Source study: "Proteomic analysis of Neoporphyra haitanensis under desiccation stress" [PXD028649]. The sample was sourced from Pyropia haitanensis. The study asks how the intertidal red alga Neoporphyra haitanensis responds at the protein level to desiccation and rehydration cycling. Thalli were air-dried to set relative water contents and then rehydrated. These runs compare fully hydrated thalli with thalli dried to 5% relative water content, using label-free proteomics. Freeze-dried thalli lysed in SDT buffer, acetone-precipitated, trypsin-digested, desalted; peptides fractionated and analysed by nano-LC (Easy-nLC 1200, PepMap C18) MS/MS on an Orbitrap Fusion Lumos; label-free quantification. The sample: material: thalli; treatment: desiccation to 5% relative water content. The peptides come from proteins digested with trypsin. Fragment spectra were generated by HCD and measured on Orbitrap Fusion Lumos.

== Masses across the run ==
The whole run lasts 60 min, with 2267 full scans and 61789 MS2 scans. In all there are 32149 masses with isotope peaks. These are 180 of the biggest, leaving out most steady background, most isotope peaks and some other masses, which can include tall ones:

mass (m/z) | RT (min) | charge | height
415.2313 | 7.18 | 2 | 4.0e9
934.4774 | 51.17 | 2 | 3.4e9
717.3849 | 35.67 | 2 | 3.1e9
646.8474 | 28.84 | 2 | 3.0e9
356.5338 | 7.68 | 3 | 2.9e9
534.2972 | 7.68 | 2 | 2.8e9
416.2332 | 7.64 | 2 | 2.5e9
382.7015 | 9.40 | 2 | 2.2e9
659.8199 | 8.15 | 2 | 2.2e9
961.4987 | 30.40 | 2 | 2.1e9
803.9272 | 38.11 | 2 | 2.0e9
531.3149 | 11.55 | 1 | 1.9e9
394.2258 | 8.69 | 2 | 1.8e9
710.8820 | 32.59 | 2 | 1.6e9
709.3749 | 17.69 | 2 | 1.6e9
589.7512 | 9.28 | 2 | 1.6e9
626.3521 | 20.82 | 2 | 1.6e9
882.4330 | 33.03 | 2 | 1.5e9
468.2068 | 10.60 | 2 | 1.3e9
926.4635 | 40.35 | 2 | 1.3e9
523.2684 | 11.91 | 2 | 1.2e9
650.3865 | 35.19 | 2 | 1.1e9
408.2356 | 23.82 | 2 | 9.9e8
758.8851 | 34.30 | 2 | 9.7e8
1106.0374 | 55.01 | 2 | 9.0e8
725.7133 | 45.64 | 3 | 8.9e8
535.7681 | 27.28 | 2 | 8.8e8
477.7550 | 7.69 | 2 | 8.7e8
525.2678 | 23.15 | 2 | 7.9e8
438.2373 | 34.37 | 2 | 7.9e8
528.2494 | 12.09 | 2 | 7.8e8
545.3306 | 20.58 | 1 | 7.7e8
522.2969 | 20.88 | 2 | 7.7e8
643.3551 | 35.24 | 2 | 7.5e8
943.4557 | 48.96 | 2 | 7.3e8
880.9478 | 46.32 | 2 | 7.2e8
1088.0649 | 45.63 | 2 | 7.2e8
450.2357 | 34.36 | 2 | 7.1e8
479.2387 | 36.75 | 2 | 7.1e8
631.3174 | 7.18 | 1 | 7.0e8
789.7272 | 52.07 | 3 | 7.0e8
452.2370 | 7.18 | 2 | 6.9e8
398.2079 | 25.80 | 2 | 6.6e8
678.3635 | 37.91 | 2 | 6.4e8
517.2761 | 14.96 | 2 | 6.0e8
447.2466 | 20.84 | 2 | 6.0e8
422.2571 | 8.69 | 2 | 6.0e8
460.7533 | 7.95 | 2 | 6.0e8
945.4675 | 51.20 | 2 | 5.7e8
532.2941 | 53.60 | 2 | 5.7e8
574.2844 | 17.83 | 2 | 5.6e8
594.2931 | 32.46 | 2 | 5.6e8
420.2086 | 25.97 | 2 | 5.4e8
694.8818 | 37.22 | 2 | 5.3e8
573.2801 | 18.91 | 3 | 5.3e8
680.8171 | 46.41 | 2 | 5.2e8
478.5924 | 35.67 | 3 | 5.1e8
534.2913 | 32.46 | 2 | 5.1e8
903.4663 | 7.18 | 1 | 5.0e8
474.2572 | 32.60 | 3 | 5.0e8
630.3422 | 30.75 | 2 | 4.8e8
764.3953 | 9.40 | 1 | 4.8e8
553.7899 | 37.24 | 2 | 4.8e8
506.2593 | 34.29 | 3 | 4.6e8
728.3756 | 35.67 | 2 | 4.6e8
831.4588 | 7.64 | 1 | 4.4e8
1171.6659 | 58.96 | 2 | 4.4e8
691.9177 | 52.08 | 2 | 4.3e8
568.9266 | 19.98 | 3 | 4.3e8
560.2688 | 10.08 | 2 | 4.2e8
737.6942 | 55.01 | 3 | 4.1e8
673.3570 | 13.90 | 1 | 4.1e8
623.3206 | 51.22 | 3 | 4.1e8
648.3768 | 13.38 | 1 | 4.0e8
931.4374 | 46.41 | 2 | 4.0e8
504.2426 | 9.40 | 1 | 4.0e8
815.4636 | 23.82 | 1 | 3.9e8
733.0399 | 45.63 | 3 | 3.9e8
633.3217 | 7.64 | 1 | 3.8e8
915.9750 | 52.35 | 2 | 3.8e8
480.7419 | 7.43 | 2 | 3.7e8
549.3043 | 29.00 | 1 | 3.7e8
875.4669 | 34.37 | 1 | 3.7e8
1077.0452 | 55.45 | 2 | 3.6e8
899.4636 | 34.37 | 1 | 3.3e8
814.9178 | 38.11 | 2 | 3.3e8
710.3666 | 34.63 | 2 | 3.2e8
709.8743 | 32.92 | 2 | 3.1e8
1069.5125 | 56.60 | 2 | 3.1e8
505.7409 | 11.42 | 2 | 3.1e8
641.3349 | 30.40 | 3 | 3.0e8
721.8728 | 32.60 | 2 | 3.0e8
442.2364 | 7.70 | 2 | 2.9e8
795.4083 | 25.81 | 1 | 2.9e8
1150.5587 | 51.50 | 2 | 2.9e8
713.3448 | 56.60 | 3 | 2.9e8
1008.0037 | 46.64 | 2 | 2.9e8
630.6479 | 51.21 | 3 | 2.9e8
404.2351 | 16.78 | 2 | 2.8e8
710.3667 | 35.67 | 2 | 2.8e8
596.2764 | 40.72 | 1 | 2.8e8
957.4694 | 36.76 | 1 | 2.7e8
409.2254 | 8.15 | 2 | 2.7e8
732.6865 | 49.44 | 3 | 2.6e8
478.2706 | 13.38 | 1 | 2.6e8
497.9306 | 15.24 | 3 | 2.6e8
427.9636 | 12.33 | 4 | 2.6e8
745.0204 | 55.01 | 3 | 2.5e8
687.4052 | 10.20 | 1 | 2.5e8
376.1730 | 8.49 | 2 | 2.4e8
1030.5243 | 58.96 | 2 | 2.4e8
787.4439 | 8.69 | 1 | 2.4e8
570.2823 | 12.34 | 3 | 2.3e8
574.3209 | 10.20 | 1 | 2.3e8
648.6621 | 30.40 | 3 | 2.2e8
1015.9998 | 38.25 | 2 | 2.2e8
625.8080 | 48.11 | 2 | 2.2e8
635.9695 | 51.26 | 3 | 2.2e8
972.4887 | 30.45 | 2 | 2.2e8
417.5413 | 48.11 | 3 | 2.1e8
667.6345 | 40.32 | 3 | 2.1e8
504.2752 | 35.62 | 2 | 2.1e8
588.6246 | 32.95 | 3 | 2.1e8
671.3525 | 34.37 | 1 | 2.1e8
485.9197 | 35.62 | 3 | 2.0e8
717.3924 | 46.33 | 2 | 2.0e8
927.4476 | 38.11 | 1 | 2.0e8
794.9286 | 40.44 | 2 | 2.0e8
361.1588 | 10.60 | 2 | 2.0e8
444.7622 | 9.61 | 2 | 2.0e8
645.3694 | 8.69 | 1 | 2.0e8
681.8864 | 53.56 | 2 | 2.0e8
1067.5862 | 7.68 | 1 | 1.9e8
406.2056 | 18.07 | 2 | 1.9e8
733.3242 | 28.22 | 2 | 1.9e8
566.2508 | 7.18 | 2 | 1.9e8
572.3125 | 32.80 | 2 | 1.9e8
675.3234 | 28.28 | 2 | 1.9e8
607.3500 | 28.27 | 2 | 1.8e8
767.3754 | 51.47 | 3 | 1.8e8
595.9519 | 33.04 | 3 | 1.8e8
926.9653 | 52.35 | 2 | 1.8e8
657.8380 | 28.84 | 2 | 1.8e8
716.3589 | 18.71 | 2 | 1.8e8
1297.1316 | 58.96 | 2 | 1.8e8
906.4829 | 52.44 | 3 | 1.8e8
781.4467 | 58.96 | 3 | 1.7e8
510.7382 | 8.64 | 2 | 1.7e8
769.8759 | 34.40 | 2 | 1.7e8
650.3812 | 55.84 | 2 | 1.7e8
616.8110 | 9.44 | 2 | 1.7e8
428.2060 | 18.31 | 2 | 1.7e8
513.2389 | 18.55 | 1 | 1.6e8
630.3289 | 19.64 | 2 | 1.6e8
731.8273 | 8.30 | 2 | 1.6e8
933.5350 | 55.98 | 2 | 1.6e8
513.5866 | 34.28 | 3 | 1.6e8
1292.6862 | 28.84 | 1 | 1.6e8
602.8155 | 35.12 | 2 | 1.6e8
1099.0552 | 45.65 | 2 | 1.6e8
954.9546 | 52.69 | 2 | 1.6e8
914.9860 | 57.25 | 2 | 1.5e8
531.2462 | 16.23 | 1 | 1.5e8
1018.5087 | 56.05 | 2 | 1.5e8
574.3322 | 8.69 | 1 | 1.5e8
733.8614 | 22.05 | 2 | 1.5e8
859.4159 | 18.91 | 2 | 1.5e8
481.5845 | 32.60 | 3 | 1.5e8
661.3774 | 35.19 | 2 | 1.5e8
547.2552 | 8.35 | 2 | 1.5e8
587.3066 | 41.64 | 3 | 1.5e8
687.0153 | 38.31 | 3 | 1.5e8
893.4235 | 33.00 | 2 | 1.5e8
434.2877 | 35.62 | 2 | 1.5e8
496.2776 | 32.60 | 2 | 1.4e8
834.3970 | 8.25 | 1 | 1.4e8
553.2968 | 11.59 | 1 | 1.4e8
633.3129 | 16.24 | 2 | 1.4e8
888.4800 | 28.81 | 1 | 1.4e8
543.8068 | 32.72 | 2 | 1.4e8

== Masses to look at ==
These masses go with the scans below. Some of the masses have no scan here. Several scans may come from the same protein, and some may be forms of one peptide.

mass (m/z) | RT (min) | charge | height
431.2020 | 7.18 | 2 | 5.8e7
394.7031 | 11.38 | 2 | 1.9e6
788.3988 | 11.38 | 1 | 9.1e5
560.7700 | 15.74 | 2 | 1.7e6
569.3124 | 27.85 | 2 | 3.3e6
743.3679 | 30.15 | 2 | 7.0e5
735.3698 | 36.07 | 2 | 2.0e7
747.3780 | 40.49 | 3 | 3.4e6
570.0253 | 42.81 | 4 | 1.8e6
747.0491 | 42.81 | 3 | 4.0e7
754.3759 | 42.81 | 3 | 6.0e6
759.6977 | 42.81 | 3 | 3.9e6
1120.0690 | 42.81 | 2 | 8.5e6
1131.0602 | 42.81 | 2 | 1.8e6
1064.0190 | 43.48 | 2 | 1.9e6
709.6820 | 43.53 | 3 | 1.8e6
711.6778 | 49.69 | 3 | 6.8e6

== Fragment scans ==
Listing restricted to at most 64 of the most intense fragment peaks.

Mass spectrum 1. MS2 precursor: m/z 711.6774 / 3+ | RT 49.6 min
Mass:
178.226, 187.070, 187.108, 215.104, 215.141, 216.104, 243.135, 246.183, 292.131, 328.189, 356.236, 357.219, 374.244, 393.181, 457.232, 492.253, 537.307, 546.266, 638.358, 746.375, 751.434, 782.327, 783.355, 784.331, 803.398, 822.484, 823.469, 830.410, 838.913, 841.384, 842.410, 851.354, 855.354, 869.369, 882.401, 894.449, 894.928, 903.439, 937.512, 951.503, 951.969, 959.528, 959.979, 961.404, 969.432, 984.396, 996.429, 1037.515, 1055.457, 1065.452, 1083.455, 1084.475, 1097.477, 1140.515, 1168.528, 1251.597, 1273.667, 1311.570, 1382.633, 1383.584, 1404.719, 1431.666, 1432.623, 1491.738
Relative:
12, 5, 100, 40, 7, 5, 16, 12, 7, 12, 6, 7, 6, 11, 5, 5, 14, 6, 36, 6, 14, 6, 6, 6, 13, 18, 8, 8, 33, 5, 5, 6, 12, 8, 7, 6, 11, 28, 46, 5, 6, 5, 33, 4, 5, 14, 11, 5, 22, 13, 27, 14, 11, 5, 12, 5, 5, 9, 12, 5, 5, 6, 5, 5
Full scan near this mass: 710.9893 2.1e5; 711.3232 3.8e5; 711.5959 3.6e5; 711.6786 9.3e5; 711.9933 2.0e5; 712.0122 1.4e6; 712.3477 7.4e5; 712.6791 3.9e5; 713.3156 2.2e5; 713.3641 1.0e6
Likeliest peptide: none found

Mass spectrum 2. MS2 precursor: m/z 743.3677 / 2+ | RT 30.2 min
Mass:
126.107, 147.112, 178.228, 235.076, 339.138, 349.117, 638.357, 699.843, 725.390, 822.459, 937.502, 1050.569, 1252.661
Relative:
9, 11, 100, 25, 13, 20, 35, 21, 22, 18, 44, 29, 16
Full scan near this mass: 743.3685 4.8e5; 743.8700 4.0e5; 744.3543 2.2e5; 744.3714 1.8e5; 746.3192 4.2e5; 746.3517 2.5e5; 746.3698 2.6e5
Likeliest peptide: SM[Oxidation]NSIDAITYQVK - confident, 99%
Matched peaks:
147.112  y1
235.076  b2
349.117  b3
638.357  y5
699.843  y12^2
822.459  y7
937.502  y8
1050.569  y9

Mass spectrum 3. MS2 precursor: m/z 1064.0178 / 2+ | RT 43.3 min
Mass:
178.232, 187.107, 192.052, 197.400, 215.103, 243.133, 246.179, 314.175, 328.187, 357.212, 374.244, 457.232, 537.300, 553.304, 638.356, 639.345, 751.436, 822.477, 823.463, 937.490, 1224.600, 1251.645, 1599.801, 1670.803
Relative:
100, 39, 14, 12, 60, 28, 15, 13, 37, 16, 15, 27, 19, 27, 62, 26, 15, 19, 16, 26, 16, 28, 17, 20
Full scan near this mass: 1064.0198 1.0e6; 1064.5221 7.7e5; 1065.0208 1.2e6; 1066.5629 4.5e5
Compared with scan 2, the neutral mass is about 641.30 Da heavier. The peaks in common include scan 2's y5, y7 and y8.
Likeliest peptide: DVLEANSM[Oxidation]NSIDAITYQVK - confident, 99%
Matched peaks:
187.107  a2
215.103  b2
243.133  int. LE
246.179  y2
328.187  b3
357.212  y3-NH3
374.244  y3
457.232  b4
537.300  y4
638.356  y5
751.436  y6
822.477  y7
937.490  y8
1251.645  y11
1670.803  y15

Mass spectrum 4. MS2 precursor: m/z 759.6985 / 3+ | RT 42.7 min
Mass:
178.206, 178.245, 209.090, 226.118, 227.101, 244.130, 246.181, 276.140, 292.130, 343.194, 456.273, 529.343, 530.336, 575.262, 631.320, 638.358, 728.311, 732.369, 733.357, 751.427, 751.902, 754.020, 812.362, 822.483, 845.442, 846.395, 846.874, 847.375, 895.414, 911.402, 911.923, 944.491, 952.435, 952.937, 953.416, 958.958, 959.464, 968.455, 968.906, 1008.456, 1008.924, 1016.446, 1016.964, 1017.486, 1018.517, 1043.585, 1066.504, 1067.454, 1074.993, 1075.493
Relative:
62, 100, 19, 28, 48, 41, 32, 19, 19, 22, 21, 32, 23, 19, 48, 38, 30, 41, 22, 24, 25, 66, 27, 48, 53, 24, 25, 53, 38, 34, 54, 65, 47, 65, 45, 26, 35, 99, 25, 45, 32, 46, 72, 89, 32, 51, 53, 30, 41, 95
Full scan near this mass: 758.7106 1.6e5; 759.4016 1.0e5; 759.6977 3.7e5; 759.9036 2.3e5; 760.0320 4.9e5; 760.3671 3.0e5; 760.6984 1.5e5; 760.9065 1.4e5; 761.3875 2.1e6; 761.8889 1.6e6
Against scan 3, the neutral mass is about 150.05 Da heavier. Recurring here: that scan's y2, y5, y6 and y7.
Likeliest peptide: KDVLEANSMNSIDAITYQVK and a calcium ion in place of two protons (+37.947 Da), position not fixed by the fragments - probable, 90%
Matched peaks:
226.118  b2-H2O
227.101  b2-NH3
244.130  b2
246.181  y2
343.194  b3
456.273  b4
638.358  y5
728.311  b13^2
751.427  y6
754.020  p-NH3^3
822.483  y7
846.874  y15^2
911.402  y16^2
952.435  b17^2
952.937  b17^2 13C
958.958  y17-H2O^2
959.464  y17-H2O^2 13C
1008.456  y18-H2O^2
1016.446  b18^2
1017.486  y18^2
1074.993  y19^2
1075.493  y19^2 13C

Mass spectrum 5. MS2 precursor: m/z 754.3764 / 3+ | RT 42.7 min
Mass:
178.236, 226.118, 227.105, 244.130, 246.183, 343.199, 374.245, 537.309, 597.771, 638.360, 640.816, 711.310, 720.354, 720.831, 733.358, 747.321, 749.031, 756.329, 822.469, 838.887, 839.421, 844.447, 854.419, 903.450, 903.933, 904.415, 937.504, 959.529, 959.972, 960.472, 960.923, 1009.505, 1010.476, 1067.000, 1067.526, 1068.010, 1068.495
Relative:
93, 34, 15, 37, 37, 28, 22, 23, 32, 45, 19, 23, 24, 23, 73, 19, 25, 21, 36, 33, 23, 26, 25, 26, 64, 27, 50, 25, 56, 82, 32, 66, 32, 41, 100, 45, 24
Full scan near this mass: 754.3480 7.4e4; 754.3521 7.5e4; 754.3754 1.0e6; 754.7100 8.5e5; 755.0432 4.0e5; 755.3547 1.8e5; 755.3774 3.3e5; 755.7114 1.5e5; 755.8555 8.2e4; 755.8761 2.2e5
Compared with scan 4, this peptide measures about 15.97 Da lighter. Shared peaks include scan 4's b2, b3, y2, y5 and y7. Shifted by that mass, divided by the ion's charge: scan 4's y18^2 to 1009.505, y19^2 to 1067.000.
Likeliest peptide: KDVLEANSMNSIDAITYQVK plus a sodium ion in place of a proton (+21.982 Da), site not determined - probable, 90%
Matched peaks:
226.118  b2-H2O
227.105  b2-NH3
244.130  b2
246.183  y2
343.199  b3
374.245  y3
537.309  y4
597.771  b11-NH3^2
638.360  y5
711.310  b13-H2O^2
747.321  b14-NH3^2
822.469  y7
854.419  b16-NH3^2
937.504  y8
959.972  y17^2
960.472  y17^2 13C
1009.505  y18^2
1010.476  b9
1067.000  y19^2

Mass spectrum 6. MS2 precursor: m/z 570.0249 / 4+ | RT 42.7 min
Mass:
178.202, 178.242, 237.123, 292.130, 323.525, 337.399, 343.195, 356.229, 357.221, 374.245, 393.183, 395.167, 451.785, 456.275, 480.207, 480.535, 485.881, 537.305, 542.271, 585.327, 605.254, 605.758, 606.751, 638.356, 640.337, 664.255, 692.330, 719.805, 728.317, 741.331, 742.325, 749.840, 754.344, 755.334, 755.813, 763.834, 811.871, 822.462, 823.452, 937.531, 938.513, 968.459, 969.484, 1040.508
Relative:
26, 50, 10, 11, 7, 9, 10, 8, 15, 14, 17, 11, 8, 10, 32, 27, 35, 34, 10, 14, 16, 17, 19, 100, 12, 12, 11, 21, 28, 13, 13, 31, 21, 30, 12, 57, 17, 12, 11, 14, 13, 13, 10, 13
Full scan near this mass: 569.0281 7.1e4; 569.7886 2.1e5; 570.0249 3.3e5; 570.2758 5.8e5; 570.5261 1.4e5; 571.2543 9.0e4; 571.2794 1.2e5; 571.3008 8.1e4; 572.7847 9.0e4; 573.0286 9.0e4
Likeliest peptide: KDVLEANSMNSIDAITYQVK + a calcium ion in place of two protons (+37.947 Da) (site open) - possible, 40%
Matched peaks:
343.195  b3
356.229  y3-H2O
374.245  y3
456.275  b4
537.305  y4
585.327  b5
638.356  y5
719.805  b13-NH3^2
728.317  b13^2
754.344  y13^2
763.834  b14^2
811.871  b15-NH3^2
822.462  y7

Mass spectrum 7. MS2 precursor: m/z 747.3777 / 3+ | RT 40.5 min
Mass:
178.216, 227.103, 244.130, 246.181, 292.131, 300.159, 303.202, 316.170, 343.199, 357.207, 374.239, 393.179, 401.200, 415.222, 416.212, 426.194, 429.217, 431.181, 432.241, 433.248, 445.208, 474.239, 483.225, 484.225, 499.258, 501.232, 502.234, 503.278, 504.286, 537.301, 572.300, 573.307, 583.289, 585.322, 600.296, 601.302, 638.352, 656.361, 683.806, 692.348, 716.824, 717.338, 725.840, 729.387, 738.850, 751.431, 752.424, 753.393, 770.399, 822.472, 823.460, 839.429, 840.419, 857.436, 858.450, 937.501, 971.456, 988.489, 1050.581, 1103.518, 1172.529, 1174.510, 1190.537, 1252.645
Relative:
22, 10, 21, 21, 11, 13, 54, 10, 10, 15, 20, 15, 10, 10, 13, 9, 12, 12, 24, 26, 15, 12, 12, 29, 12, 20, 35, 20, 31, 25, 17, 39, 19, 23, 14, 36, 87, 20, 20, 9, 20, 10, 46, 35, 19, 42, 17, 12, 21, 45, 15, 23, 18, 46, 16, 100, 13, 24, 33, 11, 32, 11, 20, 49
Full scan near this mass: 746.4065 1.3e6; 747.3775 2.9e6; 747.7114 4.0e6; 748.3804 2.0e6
Compared with scan 5, the neutral mass is about 21.00 Da lighter. The peaks in common include scan 5's b2, b3, y2, y3, y4, y5, y7 and y8.
Likeliest peptide: KDVLEANSMN[Deamidated]SIDAITYQVK - confident, 98%
Matched peaks:
227.103  b2-NH3
244.130  b2
246.181  y2
292.131  int. YQ
343.199  b3
357.207  y3-NH3
374.239  y3
393.179  int. TYQ
401.200  int. DAIT
429.217  b8^2
431.181  int. N[Deamidated]SID
537.301  y4
585.322  b5
638.352  y5
656.361  b6
692.348  y12^2
751.431  y6
770.399  b7
822.472  y7
839.429  b8-H2O
840.419  b8-NH3
857.436  b8
937.501  y8
971.456  b9-NH3
988.489  b9
1050.581  y9
1103.518  b10
1172.529  b11-H2O
1190.537  b11
1252.645  y11

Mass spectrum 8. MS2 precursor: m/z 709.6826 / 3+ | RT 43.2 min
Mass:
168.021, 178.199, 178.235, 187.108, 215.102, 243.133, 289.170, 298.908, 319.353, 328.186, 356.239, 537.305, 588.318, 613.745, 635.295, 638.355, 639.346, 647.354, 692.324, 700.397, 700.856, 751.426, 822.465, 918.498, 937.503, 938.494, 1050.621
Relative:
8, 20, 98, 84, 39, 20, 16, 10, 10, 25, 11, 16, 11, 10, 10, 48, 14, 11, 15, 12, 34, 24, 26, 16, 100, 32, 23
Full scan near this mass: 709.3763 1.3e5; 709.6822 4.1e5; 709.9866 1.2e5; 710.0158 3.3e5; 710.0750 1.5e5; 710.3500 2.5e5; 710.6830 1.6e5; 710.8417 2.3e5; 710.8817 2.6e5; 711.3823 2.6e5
Same neutral mass as scan 3, in a different charge state and at about the same time. Recurring here: scan 3's b2, b3, y4, y5, y6, y7 and y8.
Likeliest peptide: DVLEANSM[Oxidation]NSIDAITYQVK - probable, 90%
Matched peaks:
187.108  a2
215.102  b2
243.133  int. LE
328.186  b3
537.305  y4
638.355  y5
751.426  y6
822.465  y7
937.503  y8

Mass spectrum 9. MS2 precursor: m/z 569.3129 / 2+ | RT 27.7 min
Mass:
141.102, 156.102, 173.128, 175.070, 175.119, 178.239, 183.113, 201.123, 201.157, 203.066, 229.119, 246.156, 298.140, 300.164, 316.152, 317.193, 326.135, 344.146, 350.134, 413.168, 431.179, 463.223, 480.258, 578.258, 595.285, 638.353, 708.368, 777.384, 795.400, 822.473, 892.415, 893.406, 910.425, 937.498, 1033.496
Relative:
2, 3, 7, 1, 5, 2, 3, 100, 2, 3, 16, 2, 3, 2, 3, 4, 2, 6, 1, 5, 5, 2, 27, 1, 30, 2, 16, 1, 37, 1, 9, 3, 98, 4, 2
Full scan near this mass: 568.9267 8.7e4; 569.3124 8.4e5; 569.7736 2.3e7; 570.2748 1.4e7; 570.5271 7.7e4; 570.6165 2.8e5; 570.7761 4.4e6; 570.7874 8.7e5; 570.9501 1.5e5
Likeliest peptide: SIDAITYQVK - possible, 50%
Matched peaks:
173.128  a2
183.113  b2-H2O
201.123  b2
298.140  b3-H2O
316.152  b3
638.353  y5
822.473  y7
937.498  y8

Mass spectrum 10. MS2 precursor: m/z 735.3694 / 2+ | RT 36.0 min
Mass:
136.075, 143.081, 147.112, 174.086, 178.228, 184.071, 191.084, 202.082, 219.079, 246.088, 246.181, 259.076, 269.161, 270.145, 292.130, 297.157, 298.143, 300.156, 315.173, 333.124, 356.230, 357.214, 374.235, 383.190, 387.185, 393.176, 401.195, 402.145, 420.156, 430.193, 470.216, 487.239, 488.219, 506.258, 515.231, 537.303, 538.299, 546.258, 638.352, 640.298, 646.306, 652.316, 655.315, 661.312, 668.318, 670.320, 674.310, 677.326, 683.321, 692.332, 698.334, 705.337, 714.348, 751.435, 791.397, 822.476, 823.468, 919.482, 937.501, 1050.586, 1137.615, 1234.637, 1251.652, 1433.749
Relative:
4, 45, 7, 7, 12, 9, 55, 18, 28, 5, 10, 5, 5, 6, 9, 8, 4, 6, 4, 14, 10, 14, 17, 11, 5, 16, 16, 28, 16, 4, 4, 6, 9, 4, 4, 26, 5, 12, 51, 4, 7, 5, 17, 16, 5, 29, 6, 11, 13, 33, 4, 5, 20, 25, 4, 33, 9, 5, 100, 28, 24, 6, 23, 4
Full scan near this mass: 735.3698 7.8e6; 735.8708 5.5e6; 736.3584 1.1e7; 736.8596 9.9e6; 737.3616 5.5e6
Relative to scan 2, the neutral mass is about 16.00 Da lighter. Recurring here: that scan's y1, y5, y7, y8 and y9. Shifted by that mass: that scan's b2 to 219.079, b3 to 333.124.
Likeliest peptide: SMNSIDAITYQVK - confident, 99%
Matched peaks:
136.075  Y immonium
147.112  y1
174.086  int. NS-CO
184.071  int. NS-H2O
191.084  a2
202.082  int. NS
219.079  b2
246.088  int. MN
246.181  y2
292.130  int. YQ
300.156  int. IDA
333.124  b3
356.230  y3-H2O
357.214  y3-NH3
374.235  y3
387.185  int. SIDA
393.176  int. TYQ
402.145  b4-H2O
420.156  b4
430.193  int. NSID
506.258  int. ITYQ
515.231  b5-H2O
537.303  y4
638.352  y5
751.435  y6
822.476  y7
919.482  y8-H2O
937.501  y8
1050.586  y9
1137.615  y10
1234.637  y11-NH3
1251.652  y11

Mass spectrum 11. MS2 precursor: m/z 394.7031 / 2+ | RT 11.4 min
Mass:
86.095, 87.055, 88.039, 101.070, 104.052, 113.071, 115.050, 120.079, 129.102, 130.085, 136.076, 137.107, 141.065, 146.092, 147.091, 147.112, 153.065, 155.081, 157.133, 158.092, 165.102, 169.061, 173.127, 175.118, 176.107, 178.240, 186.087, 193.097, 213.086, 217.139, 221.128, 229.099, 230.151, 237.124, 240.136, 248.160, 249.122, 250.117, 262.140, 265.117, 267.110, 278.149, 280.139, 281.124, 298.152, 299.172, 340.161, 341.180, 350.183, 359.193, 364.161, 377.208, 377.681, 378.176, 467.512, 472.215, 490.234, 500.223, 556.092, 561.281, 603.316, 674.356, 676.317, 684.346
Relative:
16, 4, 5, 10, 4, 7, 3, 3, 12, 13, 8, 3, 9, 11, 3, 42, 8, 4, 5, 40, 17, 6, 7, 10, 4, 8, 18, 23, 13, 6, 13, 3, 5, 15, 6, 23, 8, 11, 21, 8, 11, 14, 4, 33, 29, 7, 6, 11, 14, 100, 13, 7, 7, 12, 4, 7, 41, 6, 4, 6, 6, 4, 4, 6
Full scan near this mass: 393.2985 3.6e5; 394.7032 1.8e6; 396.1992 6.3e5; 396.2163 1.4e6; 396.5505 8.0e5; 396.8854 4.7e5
Likeliest peptide: NAIMPDK - confident, 99%
Matched peaks:
86.095  L/I immonium
87.055  a1
88.039  D immonium
104.052  M immonium
129.102  y1-H2O
130.085  y1-NH3
147.112  y1
158.092  a2
169.061  b2-NH3
186.087  b2
213.086  int. PD
229.099  int. MP
262.140  y2
299.172  b3
341.180  y3-H2O
359.193  y3
490.234  y4
603.316  y5
674.356  y6

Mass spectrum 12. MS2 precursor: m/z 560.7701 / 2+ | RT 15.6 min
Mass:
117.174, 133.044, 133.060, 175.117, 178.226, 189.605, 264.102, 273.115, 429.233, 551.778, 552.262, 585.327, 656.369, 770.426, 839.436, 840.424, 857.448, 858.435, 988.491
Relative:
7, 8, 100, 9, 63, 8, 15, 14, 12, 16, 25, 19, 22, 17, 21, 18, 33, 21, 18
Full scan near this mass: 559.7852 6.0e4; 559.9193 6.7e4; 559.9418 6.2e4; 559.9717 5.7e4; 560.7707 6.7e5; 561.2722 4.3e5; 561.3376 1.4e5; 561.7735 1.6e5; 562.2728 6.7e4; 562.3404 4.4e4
Against scan 7, this peptide measures about 1119.59 Da lighter. Shared peaks include that scan's b5, b6, b8 and b9. Shifted by that mass: scan 7's y11 to 133.060 (y1 here).
Likeliest peptide: KDVLEANSMN - probable, 85%
Matched peaks:
133.060  y1
264.102  y2
429.233  b8^2
551.778  p-H2O^2
552.262  p-NH3^2
585.327  b5
656.369  b6
839.436  b8-H2O
840.424  b8-NH3
857.448  b8
988.491  b9

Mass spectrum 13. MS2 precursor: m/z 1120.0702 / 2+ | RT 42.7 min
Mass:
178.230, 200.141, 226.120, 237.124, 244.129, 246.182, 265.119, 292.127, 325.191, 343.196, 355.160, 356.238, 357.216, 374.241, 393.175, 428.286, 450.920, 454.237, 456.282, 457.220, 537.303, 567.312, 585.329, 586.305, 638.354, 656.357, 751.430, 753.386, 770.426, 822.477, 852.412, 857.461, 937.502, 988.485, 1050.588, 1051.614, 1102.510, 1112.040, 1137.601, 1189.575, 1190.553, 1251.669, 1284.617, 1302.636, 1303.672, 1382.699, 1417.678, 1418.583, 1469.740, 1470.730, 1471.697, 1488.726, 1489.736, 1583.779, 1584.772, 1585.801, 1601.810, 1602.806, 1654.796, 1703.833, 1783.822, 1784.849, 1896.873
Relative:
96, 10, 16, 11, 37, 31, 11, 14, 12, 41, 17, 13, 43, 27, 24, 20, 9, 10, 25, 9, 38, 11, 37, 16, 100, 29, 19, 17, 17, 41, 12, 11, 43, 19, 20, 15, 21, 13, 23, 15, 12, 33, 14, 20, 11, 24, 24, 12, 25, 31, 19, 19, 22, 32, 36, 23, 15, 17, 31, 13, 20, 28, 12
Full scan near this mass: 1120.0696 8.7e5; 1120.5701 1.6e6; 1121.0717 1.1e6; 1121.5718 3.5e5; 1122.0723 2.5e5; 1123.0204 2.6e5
Relative to scan 7, this peptide measures about 0.99 Da lighter. Shared peaks include that scan's y2, y3, y4, y5, y6, y7, y8 and y9. Moved by the same mass: scan 7's b10 to 1102.510, b11 to 1189.575, y11 to 1251.669.
Likeliest peptide: KDVLEANSMNSIDAITYQVK - confident, 99%
Matched peaks:
226.120  b2-H2O
237.124  int. TY-CO
244.129  b2
246.182  y2
265.119  int. TY
325.191  b3-H2O
343.196  b3
357.216  y3-NH3
374.241  y3
393.175  int. TYQ
428.286  a4
456.282  b4
537.303  y4
567.312  b5-H2O
585.329  b5
638.354  y5
656.357  b6
751.430  y6
753.386  b7-NH3
822.477  y7
937.502  y8
988.485  b9
1050.588  y9
1102.510  b10
1137.601  y10
1189.575  b11
1251.669  y11
1284.617  b12-H2O
1302.636  b12
1382.699  y12
1417.678  b13
1469.740  y13
1471.697  b14-NH3
1488.726  b14
1489.736  b14 13C
1583.779  y14
1584.772  b15-NH3
1601.810  b15
1602.806  b15 13C
1654.796  y15
1783.822  y16

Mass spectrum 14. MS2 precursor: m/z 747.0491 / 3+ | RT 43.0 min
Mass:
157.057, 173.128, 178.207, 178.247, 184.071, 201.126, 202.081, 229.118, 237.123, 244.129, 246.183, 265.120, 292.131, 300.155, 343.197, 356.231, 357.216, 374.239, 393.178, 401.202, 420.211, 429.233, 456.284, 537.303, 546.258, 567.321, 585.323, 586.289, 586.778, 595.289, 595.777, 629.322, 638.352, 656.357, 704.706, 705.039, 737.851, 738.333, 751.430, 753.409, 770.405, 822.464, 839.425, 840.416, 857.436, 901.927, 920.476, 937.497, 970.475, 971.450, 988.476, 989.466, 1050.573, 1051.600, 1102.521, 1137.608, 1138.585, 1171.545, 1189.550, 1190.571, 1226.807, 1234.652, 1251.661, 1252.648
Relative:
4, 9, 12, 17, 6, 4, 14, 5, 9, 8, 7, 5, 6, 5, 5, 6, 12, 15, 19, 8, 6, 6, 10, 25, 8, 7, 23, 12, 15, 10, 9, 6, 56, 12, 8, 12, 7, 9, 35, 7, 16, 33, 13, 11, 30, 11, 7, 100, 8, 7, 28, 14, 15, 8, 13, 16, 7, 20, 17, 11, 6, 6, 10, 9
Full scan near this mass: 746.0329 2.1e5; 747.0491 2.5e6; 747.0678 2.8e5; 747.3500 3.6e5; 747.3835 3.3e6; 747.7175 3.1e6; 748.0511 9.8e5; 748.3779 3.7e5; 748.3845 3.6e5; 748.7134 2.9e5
Same neutral mass as scan 13, in a different charge state and at about the same time. Shared peaks include that scan's y4, y5, y6, y7, y8, y9, y10 and y11.
Likeliest peptide: KDVLEANSMNSIDAITYQVK - confident, 99%
Matched peaks:
184.071  int. NS-H2O
202.081  int. NS
229.118  int. ID
237.123  int. TY-CO
244.129  b2
246.183  y2
265.120  int. TY
292.131  int. YQ
300.155  int. IDA
343.197  b3
356.231  y3-H2O
357.216  y3-NH3
374.239  y3
393.178  int. TYQ
401.202  int. DAIT
420.211  b8-H2O^2
456.284  b4
537.303  y4
567.321  b5-H2O
585.323  b5
638.352  y5
656.357  b6
751.430  y6
770.405  b7
822.464  y7
839.425  b8-H2O
840.416  b8-NH3
857.436  b8
920.476  y8-NH3
937.497  y8
970.475  b9-H2O
971.450  b9-NH3
988.476  b9
1050.573  y9
1102.521  b10
1137.608  y10
1171.545  b11-H2O
1189.550  b11
1251.661  y11

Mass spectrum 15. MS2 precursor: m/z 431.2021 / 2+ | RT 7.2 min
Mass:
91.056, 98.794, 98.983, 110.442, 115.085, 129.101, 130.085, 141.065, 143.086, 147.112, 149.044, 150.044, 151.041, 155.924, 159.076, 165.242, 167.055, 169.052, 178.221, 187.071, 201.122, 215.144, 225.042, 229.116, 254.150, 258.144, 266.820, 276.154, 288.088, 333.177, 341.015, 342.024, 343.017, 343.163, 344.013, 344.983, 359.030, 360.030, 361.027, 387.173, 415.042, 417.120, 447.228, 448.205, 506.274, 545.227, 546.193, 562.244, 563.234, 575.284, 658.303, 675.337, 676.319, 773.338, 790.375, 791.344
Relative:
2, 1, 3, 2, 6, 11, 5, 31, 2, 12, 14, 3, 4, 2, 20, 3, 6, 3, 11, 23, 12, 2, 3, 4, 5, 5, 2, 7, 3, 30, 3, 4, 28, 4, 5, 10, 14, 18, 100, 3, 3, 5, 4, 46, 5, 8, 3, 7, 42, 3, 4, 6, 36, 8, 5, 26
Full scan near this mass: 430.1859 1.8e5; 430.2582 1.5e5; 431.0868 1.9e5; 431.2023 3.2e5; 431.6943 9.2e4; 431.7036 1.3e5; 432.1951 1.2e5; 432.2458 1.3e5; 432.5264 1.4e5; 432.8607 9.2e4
Likeliest peptide: ADLDNGEK - confident, 98%
Matched peaks:
129.101  y1-H2O
130.085  y1-NH3
147.112  y1
159.076  a2
187.071  b2
258.144  y2-H2O
276.154  y2
333.177  y3
562.244  y5
658.303  y6-NH3

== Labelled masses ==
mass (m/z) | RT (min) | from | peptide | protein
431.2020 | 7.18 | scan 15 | ADLDNGEK | petJ
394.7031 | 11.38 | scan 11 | NAIMPDK | petJ
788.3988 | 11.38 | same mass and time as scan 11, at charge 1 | NAIMPDK | petJ
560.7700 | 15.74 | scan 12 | KDVLEANSMN | petJ
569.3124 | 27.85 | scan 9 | SIDAITYQVK (only a guess) | petJ, if the peptide is right
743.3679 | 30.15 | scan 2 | SM[Oxidation]NSIDAITYQVK | petJ
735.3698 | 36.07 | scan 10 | SMNSIDAITYQVK | petJ
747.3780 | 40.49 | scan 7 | KDVLEANSMN[Deamidated]SIDAITYQVK | petJ
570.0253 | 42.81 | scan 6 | KDVLEANSMNSIDAITYQVK + a calcium ion in place of two protons (+37.947 Da) (site open) (only a guess) | petJ, if the peptide is right
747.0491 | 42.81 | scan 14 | KDVLEANSMNSIDAITYQVK | petJ
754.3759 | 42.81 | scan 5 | KDVLEANSMNSIDAITYQVK with a sodium ion in place of a proton (+21.982 Da) (unlocalised) | petJ
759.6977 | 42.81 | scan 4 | KDVLEANSMNSIDAITYQVK plus a calcium ion in place of two protons (+37.947 Da), site not determined | petJ
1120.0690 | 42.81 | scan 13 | KDVLEANSMNSIDAITYQVK | petJ
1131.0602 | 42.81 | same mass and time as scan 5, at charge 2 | KDVLEANSMNSIDAITYQVK + a sodium ion in place of a proton (+21.982 Da) (site open) | petJ
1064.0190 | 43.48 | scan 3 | DVLEANSM[Oxidation]NSIDAITYQVK | petJ
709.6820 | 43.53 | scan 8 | DVLEANSM[Oxidation]NSIDAITYQVK | petJ
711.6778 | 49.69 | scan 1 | unknown | -

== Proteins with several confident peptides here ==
- Scans 2, 3, 4, 5, 7, 8, 10, 11, 12, 13, 14 and 15: 6 peptides of Cytochrome c6 (petJ, M9PRP8, Pyropia haitanensis). These scans cover residues 26-33, 48-54 and 58-77 of its 110 residues. Scans 6 and 9 may belong here too.